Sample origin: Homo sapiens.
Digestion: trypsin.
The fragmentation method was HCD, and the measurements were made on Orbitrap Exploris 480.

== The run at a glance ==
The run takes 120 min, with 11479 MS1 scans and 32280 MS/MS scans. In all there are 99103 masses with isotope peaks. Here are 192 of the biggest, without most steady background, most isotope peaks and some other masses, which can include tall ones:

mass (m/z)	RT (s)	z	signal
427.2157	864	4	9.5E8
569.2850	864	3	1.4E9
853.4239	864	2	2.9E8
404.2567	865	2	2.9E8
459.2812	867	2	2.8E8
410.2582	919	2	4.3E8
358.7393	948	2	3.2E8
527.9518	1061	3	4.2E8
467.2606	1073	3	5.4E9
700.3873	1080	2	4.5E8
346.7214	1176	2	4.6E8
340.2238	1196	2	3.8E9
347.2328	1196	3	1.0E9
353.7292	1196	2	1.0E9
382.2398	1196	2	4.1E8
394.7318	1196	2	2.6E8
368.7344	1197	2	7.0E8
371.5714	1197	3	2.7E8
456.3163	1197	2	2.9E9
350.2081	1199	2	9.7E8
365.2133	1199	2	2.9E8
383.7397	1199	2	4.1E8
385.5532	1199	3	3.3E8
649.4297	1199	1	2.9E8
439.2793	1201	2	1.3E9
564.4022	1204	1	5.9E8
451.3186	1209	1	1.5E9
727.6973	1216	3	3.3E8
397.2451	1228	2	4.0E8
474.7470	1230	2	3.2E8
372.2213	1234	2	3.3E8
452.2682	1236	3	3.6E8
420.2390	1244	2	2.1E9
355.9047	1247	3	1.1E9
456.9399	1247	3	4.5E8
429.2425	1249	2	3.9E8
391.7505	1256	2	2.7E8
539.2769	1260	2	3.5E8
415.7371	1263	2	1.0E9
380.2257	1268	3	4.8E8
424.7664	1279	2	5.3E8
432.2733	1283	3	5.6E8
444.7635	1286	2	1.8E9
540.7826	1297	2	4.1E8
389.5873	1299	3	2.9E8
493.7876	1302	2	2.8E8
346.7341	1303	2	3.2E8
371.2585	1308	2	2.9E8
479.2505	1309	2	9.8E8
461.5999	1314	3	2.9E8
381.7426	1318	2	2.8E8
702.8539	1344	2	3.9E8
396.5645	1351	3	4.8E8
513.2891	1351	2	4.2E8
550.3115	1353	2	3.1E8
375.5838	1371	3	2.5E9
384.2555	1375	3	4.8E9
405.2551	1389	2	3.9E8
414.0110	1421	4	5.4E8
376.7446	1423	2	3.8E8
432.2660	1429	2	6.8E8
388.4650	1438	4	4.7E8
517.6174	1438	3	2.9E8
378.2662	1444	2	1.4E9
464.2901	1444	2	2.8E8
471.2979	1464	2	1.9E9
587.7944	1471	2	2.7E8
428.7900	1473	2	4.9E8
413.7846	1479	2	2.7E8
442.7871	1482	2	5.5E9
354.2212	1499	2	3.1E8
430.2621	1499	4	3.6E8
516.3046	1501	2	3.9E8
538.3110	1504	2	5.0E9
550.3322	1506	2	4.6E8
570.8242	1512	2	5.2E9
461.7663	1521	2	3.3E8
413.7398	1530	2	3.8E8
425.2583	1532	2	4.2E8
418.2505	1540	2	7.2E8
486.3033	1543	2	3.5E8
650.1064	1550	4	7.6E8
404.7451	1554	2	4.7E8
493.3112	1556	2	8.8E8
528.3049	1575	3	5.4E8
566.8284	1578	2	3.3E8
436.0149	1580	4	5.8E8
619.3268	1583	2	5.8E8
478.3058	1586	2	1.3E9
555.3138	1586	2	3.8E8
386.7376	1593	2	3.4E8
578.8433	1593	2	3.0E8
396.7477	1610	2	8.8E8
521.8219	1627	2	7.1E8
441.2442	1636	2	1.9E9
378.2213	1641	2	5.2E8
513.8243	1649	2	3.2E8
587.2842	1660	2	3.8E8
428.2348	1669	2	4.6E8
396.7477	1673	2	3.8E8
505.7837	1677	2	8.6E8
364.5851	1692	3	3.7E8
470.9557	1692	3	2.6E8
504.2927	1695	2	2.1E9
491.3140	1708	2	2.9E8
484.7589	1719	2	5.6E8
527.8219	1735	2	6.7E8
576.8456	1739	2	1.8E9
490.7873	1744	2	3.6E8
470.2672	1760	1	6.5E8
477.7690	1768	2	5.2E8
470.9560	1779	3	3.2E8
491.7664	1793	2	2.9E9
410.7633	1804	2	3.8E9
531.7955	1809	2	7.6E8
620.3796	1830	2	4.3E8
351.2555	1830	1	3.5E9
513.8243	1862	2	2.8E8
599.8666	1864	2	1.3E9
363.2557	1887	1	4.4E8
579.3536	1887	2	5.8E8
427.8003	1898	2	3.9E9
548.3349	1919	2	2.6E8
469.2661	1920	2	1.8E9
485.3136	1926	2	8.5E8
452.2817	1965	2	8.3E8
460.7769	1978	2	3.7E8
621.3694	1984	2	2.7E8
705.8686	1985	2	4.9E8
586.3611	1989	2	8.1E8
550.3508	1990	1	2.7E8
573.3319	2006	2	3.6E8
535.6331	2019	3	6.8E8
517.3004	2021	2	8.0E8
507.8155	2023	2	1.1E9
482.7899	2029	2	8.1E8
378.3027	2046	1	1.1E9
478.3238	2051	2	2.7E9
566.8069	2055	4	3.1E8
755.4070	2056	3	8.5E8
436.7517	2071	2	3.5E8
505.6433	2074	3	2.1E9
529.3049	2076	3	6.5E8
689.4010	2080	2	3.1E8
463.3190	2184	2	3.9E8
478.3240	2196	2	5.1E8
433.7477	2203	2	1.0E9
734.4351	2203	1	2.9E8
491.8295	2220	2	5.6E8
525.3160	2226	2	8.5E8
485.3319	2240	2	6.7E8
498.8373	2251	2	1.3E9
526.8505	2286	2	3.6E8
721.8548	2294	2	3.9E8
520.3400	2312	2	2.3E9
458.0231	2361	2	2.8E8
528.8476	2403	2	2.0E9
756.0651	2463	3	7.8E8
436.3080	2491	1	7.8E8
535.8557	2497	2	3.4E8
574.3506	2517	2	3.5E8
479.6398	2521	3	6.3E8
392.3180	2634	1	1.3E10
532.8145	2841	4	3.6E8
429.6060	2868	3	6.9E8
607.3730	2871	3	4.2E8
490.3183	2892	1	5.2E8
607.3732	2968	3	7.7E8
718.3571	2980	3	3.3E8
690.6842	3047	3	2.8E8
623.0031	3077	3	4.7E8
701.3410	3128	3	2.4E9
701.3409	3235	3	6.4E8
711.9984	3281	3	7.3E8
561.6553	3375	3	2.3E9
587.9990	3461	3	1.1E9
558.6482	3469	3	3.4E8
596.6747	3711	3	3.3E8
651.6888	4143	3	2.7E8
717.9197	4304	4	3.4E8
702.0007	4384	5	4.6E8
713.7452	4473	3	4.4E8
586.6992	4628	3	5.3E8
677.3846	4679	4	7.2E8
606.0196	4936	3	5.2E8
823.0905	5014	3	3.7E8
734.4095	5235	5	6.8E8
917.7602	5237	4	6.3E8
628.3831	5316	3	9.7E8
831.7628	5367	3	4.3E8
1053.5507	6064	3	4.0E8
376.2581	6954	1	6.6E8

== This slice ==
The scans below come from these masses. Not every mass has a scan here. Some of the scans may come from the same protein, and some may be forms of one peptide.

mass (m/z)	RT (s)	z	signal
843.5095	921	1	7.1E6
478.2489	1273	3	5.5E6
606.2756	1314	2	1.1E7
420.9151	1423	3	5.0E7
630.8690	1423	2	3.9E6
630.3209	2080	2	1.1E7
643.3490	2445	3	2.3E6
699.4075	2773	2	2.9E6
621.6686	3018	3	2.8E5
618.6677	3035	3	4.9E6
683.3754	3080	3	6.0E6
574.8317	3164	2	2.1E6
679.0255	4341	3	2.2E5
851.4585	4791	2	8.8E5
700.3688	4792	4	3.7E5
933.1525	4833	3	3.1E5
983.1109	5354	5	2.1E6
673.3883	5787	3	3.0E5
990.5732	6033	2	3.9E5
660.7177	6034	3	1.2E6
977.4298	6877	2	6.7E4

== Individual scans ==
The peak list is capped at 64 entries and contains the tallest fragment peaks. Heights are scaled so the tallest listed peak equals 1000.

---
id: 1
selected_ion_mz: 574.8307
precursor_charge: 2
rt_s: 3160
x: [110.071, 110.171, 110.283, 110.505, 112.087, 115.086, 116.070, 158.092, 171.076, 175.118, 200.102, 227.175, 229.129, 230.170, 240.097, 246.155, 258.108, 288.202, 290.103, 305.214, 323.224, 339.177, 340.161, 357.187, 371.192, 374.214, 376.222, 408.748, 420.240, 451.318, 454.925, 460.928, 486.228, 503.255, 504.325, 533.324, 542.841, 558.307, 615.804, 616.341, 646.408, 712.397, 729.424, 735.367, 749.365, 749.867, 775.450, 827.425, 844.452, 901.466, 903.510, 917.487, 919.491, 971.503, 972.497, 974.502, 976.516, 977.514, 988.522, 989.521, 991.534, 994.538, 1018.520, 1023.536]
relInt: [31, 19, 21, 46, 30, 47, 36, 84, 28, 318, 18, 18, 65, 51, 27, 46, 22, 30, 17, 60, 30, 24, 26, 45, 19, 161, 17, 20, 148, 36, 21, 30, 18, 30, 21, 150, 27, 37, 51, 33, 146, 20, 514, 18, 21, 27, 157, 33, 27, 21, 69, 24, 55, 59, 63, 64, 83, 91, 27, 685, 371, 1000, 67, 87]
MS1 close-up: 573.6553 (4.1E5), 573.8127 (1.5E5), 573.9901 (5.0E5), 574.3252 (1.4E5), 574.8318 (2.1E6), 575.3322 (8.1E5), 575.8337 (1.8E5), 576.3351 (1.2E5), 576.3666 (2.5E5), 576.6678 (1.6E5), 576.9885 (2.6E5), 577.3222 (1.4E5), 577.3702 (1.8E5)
Ranked matches:
- [+304.2071]-DILEQAR [99%]
From: HLA class II histocompatibility antigen, DRB1 beta chain (HLA-DRB1, P01911)
Identified fragments: 729.424 (y6); 175.118 (y1); 374.214 (y3); 775.450 (b4); 533.324 (b2); 420.240 (b1); 646.408 (b3); 158.092 (y1-NH3); 903.510 (b5); 229.129 (y2-NH3); 305.214 (tag ion); 246.155 (y2); 357.187 (y3-NH3); 616.341 (y5); 112.087 (immonium R-NH3); 503.255 (y4); 712.397 (y6-NH3); 371.192 (LEQ internal); 486.228 (y4-NH3)

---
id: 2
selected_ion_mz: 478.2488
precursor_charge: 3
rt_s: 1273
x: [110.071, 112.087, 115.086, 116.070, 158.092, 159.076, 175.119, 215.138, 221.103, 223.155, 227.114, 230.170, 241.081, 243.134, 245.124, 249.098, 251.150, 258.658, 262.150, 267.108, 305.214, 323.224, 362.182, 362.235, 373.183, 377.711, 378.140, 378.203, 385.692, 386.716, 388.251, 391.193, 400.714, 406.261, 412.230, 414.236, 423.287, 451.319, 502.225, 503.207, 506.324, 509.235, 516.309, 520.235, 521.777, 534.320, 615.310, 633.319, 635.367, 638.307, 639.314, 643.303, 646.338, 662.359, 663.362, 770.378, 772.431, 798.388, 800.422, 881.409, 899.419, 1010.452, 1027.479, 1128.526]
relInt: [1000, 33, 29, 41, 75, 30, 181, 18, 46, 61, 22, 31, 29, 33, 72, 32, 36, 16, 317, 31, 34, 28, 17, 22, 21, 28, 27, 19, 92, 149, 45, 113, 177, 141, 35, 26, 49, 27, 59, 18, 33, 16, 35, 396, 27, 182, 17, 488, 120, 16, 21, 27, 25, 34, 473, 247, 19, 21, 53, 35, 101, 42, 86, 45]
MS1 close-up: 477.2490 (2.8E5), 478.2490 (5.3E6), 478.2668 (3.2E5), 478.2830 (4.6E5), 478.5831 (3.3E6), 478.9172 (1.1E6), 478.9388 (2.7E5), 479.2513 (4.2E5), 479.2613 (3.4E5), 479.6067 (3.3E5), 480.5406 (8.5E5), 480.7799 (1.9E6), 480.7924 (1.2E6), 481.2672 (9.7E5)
Ranked matches:
- [+304.2071]-TQEHIEESR [99%]
From: Prolyl endopeptidase FAP (FAP, Q12884)
Identified fragments: 110.071 (immonium H); 633.319 (y5); 663.362 (b3); 520.235 (y4); 262.150 (y2); 770.378 (y6); 534.320 (b2); 175.119 (y1); 400.714 (b4^2); 406.261 (b1); 635.367 (a3); 391.193 (y3); 899.419 (y7); 385.692 (y6^2); 1027.479 (y8); 158.092 (y1-NH3); 245.124 (y2-NH3); 223.155 (HI-CO internal); 502.225 (y4-H2O); 800.422 (b4); 1010.452 (y8-NH3); 251.150 (HI internal); 881.409 (y7-H2O); 516.309 (b2-H2O); 305.214 (tag ion); 506.324 (a2); 112.087 (immonium R-NH3); 243.134 (IE internal); 249.098 (EH-H2O internal); 267.108 (EH internal); 521.777 (b6^2); 646.338 (b3-NH3); 373.183 (y3-H2O); 772.431 (a4); 215.138 (IE-CO internal); 503.207 (y4-NH3); 615.310 (y5-H2O); 509.235 (EHIE internal)

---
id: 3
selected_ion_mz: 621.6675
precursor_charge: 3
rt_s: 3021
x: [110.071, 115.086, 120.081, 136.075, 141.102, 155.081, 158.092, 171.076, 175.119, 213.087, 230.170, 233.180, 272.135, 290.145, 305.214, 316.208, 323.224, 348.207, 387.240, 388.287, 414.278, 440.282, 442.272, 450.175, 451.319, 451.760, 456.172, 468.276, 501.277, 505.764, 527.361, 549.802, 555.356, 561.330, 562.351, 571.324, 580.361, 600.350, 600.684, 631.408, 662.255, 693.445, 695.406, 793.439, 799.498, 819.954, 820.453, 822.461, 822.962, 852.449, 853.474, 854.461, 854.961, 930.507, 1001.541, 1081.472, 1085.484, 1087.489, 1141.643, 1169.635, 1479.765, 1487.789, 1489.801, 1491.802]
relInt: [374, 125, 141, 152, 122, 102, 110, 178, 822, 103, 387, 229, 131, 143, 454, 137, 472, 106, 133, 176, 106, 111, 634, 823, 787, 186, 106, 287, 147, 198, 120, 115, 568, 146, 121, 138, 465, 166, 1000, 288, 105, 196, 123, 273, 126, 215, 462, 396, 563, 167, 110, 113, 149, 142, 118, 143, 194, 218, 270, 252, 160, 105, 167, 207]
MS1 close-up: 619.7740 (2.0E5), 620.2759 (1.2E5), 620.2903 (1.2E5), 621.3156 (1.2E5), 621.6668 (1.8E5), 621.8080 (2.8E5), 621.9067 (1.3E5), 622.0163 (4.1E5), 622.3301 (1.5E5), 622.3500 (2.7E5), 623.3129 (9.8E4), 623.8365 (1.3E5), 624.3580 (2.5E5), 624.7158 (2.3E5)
Ranked matches:
- [+304.2071]-HLPDNEC[+57.0215]IEK[+304.2071] [99%]
From: Arginine--tRNA ligase, cytoplasmic (RARS1, P54136)
Identified fragments: 451.319 (y1); 442.272 (b1); 555.356 (b2); 580.361 (y2); 305.214 (tag ion); 110.071 (immonium H); 505.764 (b6^2); 693.445 (y3); 562.351 (y2-H2O); 527.361 (a2); 853.474 (y4); 414.278 (a1); 456.172 (PDNE internal)

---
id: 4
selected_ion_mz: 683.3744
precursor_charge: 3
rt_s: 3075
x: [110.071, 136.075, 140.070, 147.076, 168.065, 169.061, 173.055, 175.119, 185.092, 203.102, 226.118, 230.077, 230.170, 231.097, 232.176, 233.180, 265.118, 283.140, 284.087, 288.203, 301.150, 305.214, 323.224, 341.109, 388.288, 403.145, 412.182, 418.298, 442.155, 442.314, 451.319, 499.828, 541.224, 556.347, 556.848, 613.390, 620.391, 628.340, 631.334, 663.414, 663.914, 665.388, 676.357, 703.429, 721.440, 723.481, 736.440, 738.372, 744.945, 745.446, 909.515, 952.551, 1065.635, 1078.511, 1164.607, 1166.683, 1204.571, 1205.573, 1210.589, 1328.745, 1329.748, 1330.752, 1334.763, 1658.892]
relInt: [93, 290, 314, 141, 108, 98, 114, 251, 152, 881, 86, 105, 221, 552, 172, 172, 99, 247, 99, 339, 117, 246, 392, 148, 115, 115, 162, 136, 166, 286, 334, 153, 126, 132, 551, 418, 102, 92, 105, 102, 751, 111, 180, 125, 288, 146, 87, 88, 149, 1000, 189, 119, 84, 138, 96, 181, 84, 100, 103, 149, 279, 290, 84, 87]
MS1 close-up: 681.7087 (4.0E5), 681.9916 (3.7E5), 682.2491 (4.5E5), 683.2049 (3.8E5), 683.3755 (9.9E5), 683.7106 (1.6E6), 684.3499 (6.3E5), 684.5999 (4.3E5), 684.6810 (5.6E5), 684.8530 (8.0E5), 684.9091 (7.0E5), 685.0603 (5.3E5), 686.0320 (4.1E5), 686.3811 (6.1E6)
Ranked matches:
- TEGDGVYTLNDK[+304.2071]K[+304.2071] [99%]
From: Haptoglobin (HP, P00738) (or a close relative)
Identified fragments: 745.446 (y7^2); 203.102 (a2); 663.914 (y6^2); 231.097 (b2); 556.848 (y4^2); 613.390 (y5^2); 451.319 (y1); 136.075 (immonium Y); 442.314 (y2^2); 305.214 (tag ion); 909.515 (y11^2); 442.155 (b5-H2O); 499.828 (y3^2); 541.224 (b6-H2O); 403.145 (b4); 173.055 (GD internal); 230.077 (ND internal); 265.118 (YT internal); 736.440 (y7-H2O^2)

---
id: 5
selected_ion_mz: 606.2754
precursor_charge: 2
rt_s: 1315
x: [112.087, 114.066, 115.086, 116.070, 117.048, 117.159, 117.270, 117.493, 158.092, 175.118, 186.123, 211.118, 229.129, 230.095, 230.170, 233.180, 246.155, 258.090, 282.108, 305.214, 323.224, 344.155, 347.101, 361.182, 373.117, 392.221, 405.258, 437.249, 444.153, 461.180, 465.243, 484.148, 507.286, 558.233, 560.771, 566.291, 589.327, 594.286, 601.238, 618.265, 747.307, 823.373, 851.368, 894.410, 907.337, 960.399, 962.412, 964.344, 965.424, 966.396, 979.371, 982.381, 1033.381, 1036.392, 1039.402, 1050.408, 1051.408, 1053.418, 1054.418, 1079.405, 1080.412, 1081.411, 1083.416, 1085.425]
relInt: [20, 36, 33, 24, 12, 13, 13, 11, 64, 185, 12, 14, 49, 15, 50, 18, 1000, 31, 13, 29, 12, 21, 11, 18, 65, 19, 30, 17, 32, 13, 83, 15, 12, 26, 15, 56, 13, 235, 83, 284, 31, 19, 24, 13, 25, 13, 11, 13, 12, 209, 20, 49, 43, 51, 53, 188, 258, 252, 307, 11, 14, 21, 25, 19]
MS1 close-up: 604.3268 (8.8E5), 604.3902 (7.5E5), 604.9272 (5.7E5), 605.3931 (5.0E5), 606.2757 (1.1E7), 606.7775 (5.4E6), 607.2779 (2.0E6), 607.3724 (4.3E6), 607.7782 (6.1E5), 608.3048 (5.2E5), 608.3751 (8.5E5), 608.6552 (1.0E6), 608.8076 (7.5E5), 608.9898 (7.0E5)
Ranked matches:
- [+304.2071]-C[+57.0215]EPC[+57.0215]DAR [98%]
From: Insulin-like growth factor-binding protein 3 (IGFBP3, P17936)
Identified fragments: 246.155 (y2); 618.265 (y5); 594.286 (b2); 966.396 (b5); 175.118 (y1); 465.243 (b1); 601.238 (y5-NH3); 373.117 (PC[+57.0215]D internal); 158.092 (y1-NH3); 566.291 (a2); 229.129 (y2-NH3); 444.153 (PC[+57.0215]DA internal); 747.307 (y6); 258.090 (PC[+57.0215] internal); 305.214 (tag ion); 851.368 (b4); 344.155 (y3-NH3); 112.087 (immonium R-NH3); 823.373 (a4); 361.182 (y3); 437.249 (a1); 230.095 (PC[+57.0215]-CO internal); 347.101 (C[+57.0215]DA internal)

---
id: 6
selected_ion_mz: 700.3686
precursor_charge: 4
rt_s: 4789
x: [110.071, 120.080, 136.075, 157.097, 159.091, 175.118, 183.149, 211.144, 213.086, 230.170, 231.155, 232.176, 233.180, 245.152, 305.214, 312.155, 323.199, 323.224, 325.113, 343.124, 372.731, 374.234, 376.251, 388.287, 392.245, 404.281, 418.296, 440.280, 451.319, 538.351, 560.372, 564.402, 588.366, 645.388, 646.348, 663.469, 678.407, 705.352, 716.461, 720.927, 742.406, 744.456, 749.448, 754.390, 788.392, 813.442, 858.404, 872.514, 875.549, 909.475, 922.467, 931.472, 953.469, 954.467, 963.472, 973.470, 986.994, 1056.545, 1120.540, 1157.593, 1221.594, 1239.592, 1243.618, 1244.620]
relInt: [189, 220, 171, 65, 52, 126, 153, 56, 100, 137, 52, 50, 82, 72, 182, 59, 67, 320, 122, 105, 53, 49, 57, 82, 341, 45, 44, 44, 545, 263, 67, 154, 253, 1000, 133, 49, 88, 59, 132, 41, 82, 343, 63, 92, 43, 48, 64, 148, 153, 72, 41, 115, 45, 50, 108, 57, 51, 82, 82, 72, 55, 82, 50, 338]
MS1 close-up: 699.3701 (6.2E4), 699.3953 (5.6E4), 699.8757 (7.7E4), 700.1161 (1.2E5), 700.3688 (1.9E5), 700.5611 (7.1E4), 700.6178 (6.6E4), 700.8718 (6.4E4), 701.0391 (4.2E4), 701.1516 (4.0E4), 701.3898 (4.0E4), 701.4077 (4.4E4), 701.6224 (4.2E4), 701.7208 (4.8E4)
Ranked matches:
- [+304.2071]-SPVGVQPILN[+0.9840]EHTFC[+57.0215]AGM[+15.9949]SK[+304.2071] via the M+1 peak [90%]
From: Haptoglobin (HP, P00738)
Identified fragments: 645.388 (b4); 451.319 (y1); 744.456 (b5); 392.245 (b1); 538.351 (y2); 588.366 (b3); 120.080 (immonium F); 110.071 (immonium H); 305.214 (tag ion); 183.149 (PI-CO internal); 872.514 (b6); 716.461 (a5); 931.472 (y14-CH4SO^2); 963.472 (y14^2); 678.407 (y4-CH4SO); 742.406 (y4); 1056.545 (y7-CH4SO); 1120.540 (y7); 909.475 (y6-CH4SO); 1157.593 (y8-CH4SO); 560.372 (a3); 157.097 (VG internal); 858.404 (y12^2); 749.448 (y5-CH4SO); 705.352 (PILN[+0.9840]EH internal); 973.470 (y6); 211.144 (PI internal); 1221.594 (y8); 954.467 (y14-H2O^2); 813.442 (y5)

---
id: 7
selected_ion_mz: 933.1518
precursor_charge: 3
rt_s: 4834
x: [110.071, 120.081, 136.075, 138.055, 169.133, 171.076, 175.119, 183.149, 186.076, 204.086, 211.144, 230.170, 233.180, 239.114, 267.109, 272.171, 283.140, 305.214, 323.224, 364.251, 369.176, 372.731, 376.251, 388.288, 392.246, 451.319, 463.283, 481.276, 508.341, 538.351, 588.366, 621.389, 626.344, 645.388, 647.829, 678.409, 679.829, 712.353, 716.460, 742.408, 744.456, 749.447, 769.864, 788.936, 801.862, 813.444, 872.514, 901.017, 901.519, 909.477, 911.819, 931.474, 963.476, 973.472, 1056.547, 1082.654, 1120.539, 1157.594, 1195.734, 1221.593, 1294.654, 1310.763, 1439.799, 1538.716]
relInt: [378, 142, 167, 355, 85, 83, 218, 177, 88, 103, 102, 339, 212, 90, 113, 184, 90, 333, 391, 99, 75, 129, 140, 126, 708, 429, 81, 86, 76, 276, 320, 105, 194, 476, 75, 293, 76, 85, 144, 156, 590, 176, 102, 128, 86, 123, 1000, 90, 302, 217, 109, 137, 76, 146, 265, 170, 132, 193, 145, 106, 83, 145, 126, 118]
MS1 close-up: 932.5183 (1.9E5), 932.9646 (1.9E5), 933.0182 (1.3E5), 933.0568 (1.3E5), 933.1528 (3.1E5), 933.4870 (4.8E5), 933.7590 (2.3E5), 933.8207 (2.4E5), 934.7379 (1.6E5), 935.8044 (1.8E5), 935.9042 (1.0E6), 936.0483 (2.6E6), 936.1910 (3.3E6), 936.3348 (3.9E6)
Ranked matches:
- [+304.2071]-SPVGVQPILN[+0.9840]EHTFC[+57.0215]AGM[+15.9949]SK[+304.2071] [99%]
From: Haptoglobin (HP, P00738)
Identified fragments: 872.514 (b6); 392.246 (b1); 744.456 (b5); 645.388 (b4); 451.319 (y1); 110.071 (immonium H); 305.214 (tag ion); 588.366 (b3); 678.409 (y4-CH4SO); 538.351 (y2); 1056.547 (y7-CH4SO); 909.477 (y6-CH4SO); 1157.594 (y8-CH4SO); 183.149 (PI-CO internal); 749.447 (y5-CH4SO); 1082.654 (b8); 742.408 (y4); 973.472 (y6); 1310.763 (b10); 1195.734 (b9); 716.460 (a5); 120.081 (immonium F); 931.474 (y14-CH4SO^2); 1120.539 (y7); 788.936 (b12^2); 1439.799 (b11); 813.444 (y5); 1538.716 (y11-CH4SO); 267.109 (EH internal); 911.819 (prec-CH4SO^3); 1221.593 (y8); 621.389 (y3-CH4SO); 769.864 (y11-CH4SO^2); 211.144 (PI internal); 364.251 (a1); 239.114 (HT internal); 801.862 (y11^2); 481.276 (PVGVQ internal); 1294.654 (y9-CH4SO); 679.829 (y9^2); 963.476 (y14^2); 647.829 (y9-CH4SO^2)

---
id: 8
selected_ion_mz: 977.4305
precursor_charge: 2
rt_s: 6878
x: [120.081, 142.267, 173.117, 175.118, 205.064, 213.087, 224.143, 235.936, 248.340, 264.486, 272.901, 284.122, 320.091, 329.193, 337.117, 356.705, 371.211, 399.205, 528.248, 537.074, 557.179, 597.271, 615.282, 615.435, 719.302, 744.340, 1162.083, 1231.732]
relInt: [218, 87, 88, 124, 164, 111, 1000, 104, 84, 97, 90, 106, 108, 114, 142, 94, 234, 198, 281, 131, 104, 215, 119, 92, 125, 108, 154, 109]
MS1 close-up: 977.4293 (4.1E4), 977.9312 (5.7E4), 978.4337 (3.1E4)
Ranked matches: no confident match

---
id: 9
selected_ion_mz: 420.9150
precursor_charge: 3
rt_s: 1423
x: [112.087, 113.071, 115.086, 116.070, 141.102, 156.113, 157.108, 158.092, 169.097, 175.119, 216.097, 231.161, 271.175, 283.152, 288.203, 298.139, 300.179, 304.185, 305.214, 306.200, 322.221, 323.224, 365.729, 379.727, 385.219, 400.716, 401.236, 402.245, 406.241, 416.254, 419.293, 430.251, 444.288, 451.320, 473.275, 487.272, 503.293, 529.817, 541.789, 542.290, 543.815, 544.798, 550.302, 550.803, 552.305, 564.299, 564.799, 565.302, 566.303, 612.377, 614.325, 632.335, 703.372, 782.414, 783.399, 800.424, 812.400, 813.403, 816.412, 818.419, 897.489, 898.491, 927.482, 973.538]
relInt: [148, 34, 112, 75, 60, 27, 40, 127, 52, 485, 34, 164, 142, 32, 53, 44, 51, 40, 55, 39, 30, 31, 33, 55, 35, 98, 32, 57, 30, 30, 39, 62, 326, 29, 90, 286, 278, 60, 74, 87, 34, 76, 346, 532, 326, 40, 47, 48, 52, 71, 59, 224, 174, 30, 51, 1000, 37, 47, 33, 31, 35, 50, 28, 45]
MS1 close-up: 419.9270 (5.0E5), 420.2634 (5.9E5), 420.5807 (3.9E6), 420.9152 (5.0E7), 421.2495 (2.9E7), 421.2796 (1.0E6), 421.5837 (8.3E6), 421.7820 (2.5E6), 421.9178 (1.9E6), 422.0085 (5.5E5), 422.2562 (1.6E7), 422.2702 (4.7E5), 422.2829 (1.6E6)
Ranked matches:
- [+304.2071]-RPAETNLR [99%]
From: Glutamine synthetase (GLUL, P15104)
Identified fragments: 800.424 (y7); 175.119 (y1); 487.272 (b6^2); 503.293 (y4); 632.335 (y5); 703.372 (y6); 231.161 (b1^2); 112.087 (immonium R-NH3); 271.175 (y2-NH3); 158.092 (y1-NH3); 400.716 (y7^2); 612.377 (b3-NH3); 430.251 (b5^2); 141.102 (PA-CO internal); 614.325 (y5-H2O); 402.245 (y3); 305.214 (tag ion); 379.727 (b4^2); 288.203 (y2); 169.097 (PA internal); 783.399 (y7-NH3); 973.538 (b6); 298.139 (PAE internal); 157.108 (y1-H2O); 306.200 (b3-H2O^2); 385.219 (y3-NH3); 216.097 (TN internal); 543.815 (b7^2); 782.414 (y7-H2O)

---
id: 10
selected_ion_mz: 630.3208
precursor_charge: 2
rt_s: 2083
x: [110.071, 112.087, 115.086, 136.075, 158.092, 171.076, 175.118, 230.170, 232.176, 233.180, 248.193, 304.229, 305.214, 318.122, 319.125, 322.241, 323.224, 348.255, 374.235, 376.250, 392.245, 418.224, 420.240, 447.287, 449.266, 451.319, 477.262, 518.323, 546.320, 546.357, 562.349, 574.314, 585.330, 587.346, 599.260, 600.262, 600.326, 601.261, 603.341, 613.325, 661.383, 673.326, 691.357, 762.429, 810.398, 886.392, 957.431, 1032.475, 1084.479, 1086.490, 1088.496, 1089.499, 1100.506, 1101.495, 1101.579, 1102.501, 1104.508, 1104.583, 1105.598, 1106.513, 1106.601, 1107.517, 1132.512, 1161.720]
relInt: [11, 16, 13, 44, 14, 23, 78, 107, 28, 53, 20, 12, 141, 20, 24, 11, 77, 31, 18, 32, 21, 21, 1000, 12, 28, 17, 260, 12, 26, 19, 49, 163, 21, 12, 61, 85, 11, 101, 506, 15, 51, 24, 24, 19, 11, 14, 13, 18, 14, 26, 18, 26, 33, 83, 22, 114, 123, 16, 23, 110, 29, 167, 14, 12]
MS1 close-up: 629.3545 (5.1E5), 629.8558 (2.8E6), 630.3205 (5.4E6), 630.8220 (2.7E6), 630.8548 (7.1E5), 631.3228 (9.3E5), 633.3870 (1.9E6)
Ranked matches:
- [+304.2071]-AAVDTYC[+57.0215]R [90%]
From: HLA class II histocompatibility antigen, DRB1 beta chain (HLA-DRB1, P01911) (or a close relative)
Identified fragments: 305.214 (tag ion); 175.118 (y1); 599.260 (y4); 661.383 (b4); 136.075 (immonium Y); 376.250 (b1); 348.255 (a1); 318.122 (y2-NH3); 762.429 (b5); 546.357 (b3); 112.087 (immonium R-NH3); 158.092 (y1-NH3); 447.287 (b2)

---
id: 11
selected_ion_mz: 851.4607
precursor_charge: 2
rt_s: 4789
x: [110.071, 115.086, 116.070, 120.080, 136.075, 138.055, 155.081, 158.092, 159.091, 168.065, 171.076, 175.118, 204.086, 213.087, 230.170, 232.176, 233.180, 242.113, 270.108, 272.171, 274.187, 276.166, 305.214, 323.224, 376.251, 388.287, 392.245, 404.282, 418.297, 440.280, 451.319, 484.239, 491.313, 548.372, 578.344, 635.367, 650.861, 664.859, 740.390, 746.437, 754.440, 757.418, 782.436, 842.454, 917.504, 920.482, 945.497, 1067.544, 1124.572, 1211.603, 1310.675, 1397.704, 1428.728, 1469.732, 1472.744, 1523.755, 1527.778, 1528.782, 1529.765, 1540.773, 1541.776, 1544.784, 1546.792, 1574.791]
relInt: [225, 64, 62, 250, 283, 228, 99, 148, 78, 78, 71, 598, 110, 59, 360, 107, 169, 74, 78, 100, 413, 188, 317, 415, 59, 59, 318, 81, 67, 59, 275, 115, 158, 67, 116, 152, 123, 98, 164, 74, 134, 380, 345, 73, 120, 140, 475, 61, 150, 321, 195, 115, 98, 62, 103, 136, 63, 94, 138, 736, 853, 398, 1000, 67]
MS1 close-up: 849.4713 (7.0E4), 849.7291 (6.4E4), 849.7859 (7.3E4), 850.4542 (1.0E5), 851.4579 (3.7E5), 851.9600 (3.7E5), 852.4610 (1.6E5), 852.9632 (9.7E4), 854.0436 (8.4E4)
Ranked matches:
- [+304.2071]-SVSGFYPGSIEVR [99%]
From: HLA class II histocompatibility antigen, DRB1 beta chain (HLA-DRB1, P01911) (or a close relative)
Identified fragments: 175.118 (y1); 945.497 (b6); 274.187 (y2); 757.418 (y7); 782.436 (b5); 1211.603 (y11); 392.245 (b1); 305.214 (tag ion); 136.075 (immonium Y); 120.080 (immonium F); 1310.675 (y12); 740.390 (y7-NH3); 491.313 (b2); 635.367 (b4); 1124.572 (y10); 158.092 (y1-NH3); 920.482 (y8); 754.440 (a5); 917.504 (a6); 578.344 (b3); 484.239 (PGSIE internal); 1428.728 (b11); 242.113 (PGS internal); 842.454 (prec-H2O^2); 1067.544 (y9)

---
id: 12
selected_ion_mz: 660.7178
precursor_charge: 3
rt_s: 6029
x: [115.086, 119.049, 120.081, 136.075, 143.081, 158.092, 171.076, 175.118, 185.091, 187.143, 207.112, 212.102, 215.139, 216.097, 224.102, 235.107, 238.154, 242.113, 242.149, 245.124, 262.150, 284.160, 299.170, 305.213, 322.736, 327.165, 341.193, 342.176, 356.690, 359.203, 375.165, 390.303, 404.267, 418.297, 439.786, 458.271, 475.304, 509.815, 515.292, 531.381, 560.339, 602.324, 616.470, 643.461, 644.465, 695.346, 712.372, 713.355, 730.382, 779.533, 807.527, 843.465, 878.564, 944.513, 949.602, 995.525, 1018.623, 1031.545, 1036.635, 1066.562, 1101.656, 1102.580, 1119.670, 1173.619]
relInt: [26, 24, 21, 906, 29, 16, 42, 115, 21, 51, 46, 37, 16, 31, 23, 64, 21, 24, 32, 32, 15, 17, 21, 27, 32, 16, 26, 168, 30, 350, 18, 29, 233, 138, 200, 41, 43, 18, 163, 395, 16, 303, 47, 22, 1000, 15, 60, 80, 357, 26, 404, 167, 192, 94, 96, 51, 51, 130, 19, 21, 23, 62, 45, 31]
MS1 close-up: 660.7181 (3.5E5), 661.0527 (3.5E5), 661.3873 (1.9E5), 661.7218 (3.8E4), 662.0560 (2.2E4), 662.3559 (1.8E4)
Ranked matches:
- [+304.2071]-LLIYAASTLQSGVPSR [99%]
From: Immunoglobulin kappa variable 1D-8 (IGKV1D-8, A0A087WSZ0) (or a close relative)
Identified fragments: 644.465 (b3); 136.075 (immonium Y); 807.527 (b4); 531.381 (b2); 730.382 (y7); 359.203 (y3); 602.324 (y6); 878.564 (b5); 342.176 (y3-NH3); 843.465 (y8); 515.292 (y5); 418.297 (b1); 1031.545 (y10); 175.118 (y1); 949.602 (b6); 944.513 (y9); 713.355 (y7-NH3); 235.107 (YA internal); 1102.580 (y11); 712.372 (y7-H2O); 187.143 (TL-CO internal); 1018.623 (b7-H2O); 616.470 (a3); 207.112 (YA-CO internal); 1119.670 (b8-H2O); 458.271 (y4); 245.124 (y2-NH3); 242.149 (LQ internal); 216.097 (QS internal); 1173.619 (y12); 356.690 (y7-H2O^2); 390.303 (a1); 143.081 (AA internal); 305.213 (tag ion); 341.193 (y3-H2O); 115.086 (AA-CO internal); 779.533 (a4); 185.091 (PS internal); 1036.635 (b7); 284.160 (VPS internal); 215.139 (TL internal); 158.092 (y1-NH3); 262.150 (y2)

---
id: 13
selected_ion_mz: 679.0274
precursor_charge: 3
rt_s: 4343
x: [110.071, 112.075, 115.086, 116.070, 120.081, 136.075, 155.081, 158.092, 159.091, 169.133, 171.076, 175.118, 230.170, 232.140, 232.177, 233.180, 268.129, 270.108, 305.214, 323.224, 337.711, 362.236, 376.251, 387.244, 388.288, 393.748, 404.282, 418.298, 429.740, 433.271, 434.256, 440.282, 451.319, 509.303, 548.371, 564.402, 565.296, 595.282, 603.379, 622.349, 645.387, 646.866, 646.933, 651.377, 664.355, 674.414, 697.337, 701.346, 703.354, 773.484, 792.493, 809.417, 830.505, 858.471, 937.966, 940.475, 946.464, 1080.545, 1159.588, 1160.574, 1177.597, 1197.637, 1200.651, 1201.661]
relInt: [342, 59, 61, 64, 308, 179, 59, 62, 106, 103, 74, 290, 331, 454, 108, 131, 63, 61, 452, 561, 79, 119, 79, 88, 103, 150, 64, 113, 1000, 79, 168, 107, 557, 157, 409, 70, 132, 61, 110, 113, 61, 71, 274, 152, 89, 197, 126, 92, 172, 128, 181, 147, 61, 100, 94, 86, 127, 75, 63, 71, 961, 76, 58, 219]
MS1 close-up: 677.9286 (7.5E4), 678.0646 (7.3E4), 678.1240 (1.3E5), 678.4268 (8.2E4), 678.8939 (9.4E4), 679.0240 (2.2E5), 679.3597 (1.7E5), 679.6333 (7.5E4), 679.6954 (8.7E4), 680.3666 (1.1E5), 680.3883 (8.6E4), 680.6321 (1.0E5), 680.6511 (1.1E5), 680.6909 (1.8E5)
Ranked matches:
- [+304.2071]-QRPGDPPFQITFN[+0.9840]GR [98%]
From: Prolyl endopeptidase FAP (FAP, Q12884)
Identified fragments: 429.740 (b5^2); 1177.597 (y10); 232.140 (y2); 305.214 (tag ion); 120.081 (immonium F); 175.118 (y1); 858.471 (b5); 664.355 (b9^2); 433.271 (b1); 1080.545 (y9); 1160.574 (y10-NH3); 1159.588 (y10-H2O); 158.092 (y1-NH3); 270.108 (PGD internal); 595.282 (y5)

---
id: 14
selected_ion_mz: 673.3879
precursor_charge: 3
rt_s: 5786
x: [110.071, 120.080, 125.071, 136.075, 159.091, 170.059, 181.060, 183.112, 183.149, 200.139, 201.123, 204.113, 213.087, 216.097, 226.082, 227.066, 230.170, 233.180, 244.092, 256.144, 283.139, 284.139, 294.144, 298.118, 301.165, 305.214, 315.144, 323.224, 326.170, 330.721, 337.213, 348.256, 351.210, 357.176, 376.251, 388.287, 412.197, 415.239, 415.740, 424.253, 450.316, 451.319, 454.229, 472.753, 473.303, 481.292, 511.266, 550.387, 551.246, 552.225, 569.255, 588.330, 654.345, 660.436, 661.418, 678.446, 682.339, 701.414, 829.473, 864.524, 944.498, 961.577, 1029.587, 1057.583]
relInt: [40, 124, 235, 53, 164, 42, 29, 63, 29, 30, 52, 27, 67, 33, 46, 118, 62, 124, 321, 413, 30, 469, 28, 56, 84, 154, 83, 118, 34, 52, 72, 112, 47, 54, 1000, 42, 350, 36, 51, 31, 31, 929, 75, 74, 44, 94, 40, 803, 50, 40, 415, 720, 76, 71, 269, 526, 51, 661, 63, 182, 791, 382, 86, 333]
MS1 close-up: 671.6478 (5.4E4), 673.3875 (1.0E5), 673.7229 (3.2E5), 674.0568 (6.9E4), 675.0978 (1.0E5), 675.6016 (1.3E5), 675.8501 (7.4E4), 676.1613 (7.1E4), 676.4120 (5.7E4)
Ranked matches:
- [+304.2071]-APDLQDLPWQVK[+304.2071] [99%]
From: Vitamin K-dependent protein Z (PROZ, P22891)
Identified fragments: 376.251 (b1); 451.319 (y1); 550.387 (y2); 944.498 (b6); 588.330 (b3); 701.414 (b4); 678.446 (y3); 284.139 (PW internal); 569.255 (PDLQD internal); 256.144 (PW-CO internal); 961.577 (y5); 412.197 (PWQ internal); 1057.583 (b7); 244.092 (QD internal); 661.418 (y3-NH3); 864.524 (y4); 159.091 (immonium W); 305.214 (tag ion); 348.256 (a1); 481.292 (y5^2); 1029.587 (a7); 315.144 (WQ internal); 454.229 (PDLQ internal); 660.436 (y3-H2O); 213.087 (PD internal); 829.473 (b5); 357.176 (DLQ internal); 682.339 (PDLQDL internal); 473.303 (b2); 511.266 (PWQV internal); 326.170 (PDL internal); 216.097 (QD-CO internal); 424.253 (y4-NH3^2)

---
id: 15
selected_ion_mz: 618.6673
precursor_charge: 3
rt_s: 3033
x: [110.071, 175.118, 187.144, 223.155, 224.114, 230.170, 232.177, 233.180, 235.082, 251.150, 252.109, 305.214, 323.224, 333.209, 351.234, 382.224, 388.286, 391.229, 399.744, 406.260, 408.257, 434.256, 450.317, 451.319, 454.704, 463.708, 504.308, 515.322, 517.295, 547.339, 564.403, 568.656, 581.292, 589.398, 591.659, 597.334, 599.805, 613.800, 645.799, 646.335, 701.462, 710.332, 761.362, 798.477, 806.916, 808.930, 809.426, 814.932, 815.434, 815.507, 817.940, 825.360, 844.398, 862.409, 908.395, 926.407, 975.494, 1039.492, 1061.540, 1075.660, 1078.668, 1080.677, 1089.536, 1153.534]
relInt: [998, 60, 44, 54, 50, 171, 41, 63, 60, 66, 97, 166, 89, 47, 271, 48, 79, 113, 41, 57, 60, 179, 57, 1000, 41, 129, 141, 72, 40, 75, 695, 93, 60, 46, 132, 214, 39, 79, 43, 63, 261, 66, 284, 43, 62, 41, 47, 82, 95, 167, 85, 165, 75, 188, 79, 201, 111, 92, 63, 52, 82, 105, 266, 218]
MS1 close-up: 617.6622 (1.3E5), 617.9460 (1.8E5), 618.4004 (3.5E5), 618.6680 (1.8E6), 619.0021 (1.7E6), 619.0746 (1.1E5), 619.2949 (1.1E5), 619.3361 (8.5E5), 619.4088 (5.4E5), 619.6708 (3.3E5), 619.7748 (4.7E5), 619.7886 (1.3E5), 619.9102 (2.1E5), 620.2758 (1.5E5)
Ranked matches:
- [+304.2071]-EM[+15.9949]EDTLNHLK[+304.2071] [99%]
From: Insulin-like growth factor-binding protein 3 (IGFBP3, P17936)
Identified fragments: 451.319 (y1); 110.071 (immonium H); 564.403 (y2); 761.362 (b4-CH4SO); 351.234 (y3^2); 1089.536 (b7-CH4SO); 701.462 (y3); 1153.534 (b7); 597.334 (prec-CH4SO^3); 926.407 (b5); 862.409 (b5-CH4SO); 434.256 (b1); 815.507 (y4); 305.214 (tag ion); 825.360 (b4); 975.494 (b6-CH4SO); 252.109 (NH internal); 1039.492 (b6); 908.395 (b5-H2O); 515.322 (y6^2); 251.150 (HL internal); 710.332 (b3); 646.335 (b3-CH4SO); 408.257 (y4^2); 581.292 (b2); 406.260 (a1); 223.155 (HL-CO internal); 224.114 (NH-CO internal); 382.224 (y7^3); 798.477 (y4-NH3); 645.799 (b8^2); 399.744 (y4-NH3^2); 517.295 (b2-CH4SO)

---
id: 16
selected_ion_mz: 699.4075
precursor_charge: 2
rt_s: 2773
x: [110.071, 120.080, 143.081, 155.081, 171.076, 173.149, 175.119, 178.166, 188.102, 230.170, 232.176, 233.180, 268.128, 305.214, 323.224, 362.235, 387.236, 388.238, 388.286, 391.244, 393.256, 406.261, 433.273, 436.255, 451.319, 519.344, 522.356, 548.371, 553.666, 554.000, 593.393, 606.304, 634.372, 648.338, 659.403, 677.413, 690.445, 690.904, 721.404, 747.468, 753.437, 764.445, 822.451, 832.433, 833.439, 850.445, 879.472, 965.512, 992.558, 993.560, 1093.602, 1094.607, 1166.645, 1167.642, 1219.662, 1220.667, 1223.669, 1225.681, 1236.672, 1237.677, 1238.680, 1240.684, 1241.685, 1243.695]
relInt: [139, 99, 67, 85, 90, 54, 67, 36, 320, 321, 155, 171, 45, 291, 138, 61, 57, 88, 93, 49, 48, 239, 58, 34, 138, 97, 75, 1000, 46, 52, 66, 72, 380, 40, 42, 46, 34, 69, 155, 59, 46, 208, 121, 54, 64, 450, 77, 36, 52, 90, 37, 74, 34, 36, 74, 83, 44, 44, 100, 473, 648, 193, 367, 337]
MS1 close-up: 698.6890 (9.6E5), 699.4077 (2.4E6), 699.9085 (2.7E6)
Ranked matches:
- [+304.2071]-TLDSEPK[+304.2071] [99%]
From: Glutamine synthetase (GLUL, P15104)
Identified fragments: 548.371 (y2); 850.445 (b5); 634.372 (b3); 305.214 (tag ion); 406.261 (b1); 764.445 (y4); 721.404 (b4); 451.319 (y1); 822.451 (a5); 519.344 (b2); 879.472 (y5); 832.433 (b5-H2O); 992.558 (y6); 677.413 (y3); 659.403 (y3-H2O)

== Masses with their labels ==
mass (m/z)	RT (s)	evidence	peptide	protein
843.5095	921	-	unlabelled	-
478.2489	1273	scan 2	[+304.2071]-TQEHIEESR	FAP
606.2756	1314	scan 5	[+304.2071]-C[+57.0215]EPC[+57.0215]DAR	IGFBP3
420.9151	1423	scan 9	[+304.2071]-RPAETNLR	GLUL
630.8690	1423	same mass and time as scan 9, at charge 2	[+304.2071]-RPAETNLR	GLUL
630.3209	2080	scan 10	[+304.2071]-AAVDTYC[+57.0215]R	HLA-DRB1 (or a close relative)
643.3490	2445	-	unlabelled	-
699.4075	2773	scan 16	[+304.2071]-TLDSEPK[+304.2071]	GLUL
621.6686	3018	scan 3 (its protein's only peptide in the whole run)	[+304.2071]-HLPDNEC[+57.0215]IEK[+304.2071]	RARS1 (rests on one peptide)
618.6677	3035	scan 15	[+304.2071]-EM[+15.9949]EDTLNHLK[+304.2071]	IGFBP3
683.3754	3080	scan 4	TEGDGVYTLNDK[+304.2071]K[+304.2071]	HP (or a close relative)
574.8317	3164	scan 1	[+304.2071]-DILEQAR	HLA-DRB1
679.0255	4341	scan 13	[+304.2071]-QRPGDPPFQITFN[+0.9840]GR	FAP
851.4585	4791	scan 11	[+304.2071]-SVSGFYPGSIEVR	HLA-DRB1 (or a close relative)
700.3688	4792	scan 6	[+304.2071]-SPVGVQPILN[+0.9840]EHTFC[+57.0215]AGM[+15.9949]SK[+304.2071] via the M+1 peak	HP
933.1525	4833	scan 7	[+304.2071]-SPVGVQPILN[+0.9840]EHTFC[+57.0215]AGM[+15.9949]SK[+304.2071]	HP
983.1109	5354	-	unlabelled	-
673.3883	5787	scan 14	[+304.2071]-APDLQDLPWQVK[+304.2071]	PROZ
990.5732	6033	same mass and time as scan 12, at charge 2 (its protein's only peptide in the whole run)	[+304.2071]-LLIYAASTLQSGVPSR	IGKV1D-8 (or a close relative) (rests on one peptide)
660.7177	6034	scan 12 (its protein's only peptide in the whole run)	[+304.2071]-LLIYAASTLQSGVPSR	IGKV1D-8 (or a close relative) (rests on one peptide)
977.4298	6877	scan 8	unlabelled	-

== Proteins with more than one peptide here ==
- Scans 1, 10 and 11: 3 peptides of HLA class II histocompatibility antigen, DRB1 beta chain (HLA-DRB1, P01911). These scans cover residues 95-109 and 147-159 of its 266 residues. 2 of the peptides could also come from a close relative.
- Scans 2 and 13: 2 peptides of Prolyl endopeptidase FAP (FAP, Q12884). These scans cover residues 174-188 and 335-343 of its 760 residues.
- Scans 4, 6 and 7: 2 peptides of Haptoglobin (HP, P00738). These scans cover residues 60-72 and 326-345 of its 406 residues. 1 of the peptides could also come from a close relative.
- Scans 5 and 15: 2 peptides of Insulin-like growth factor-binding protein 3 (IGFBP3, P17936). These scans cover residues 40-46 and 216-225 of its 291 residues.
- Scans 9 and 16: 2 peptides of Glutamine synthetase (GLUL, P15104). These scans cover residues 46-52 and 107-114 of its 373 residues.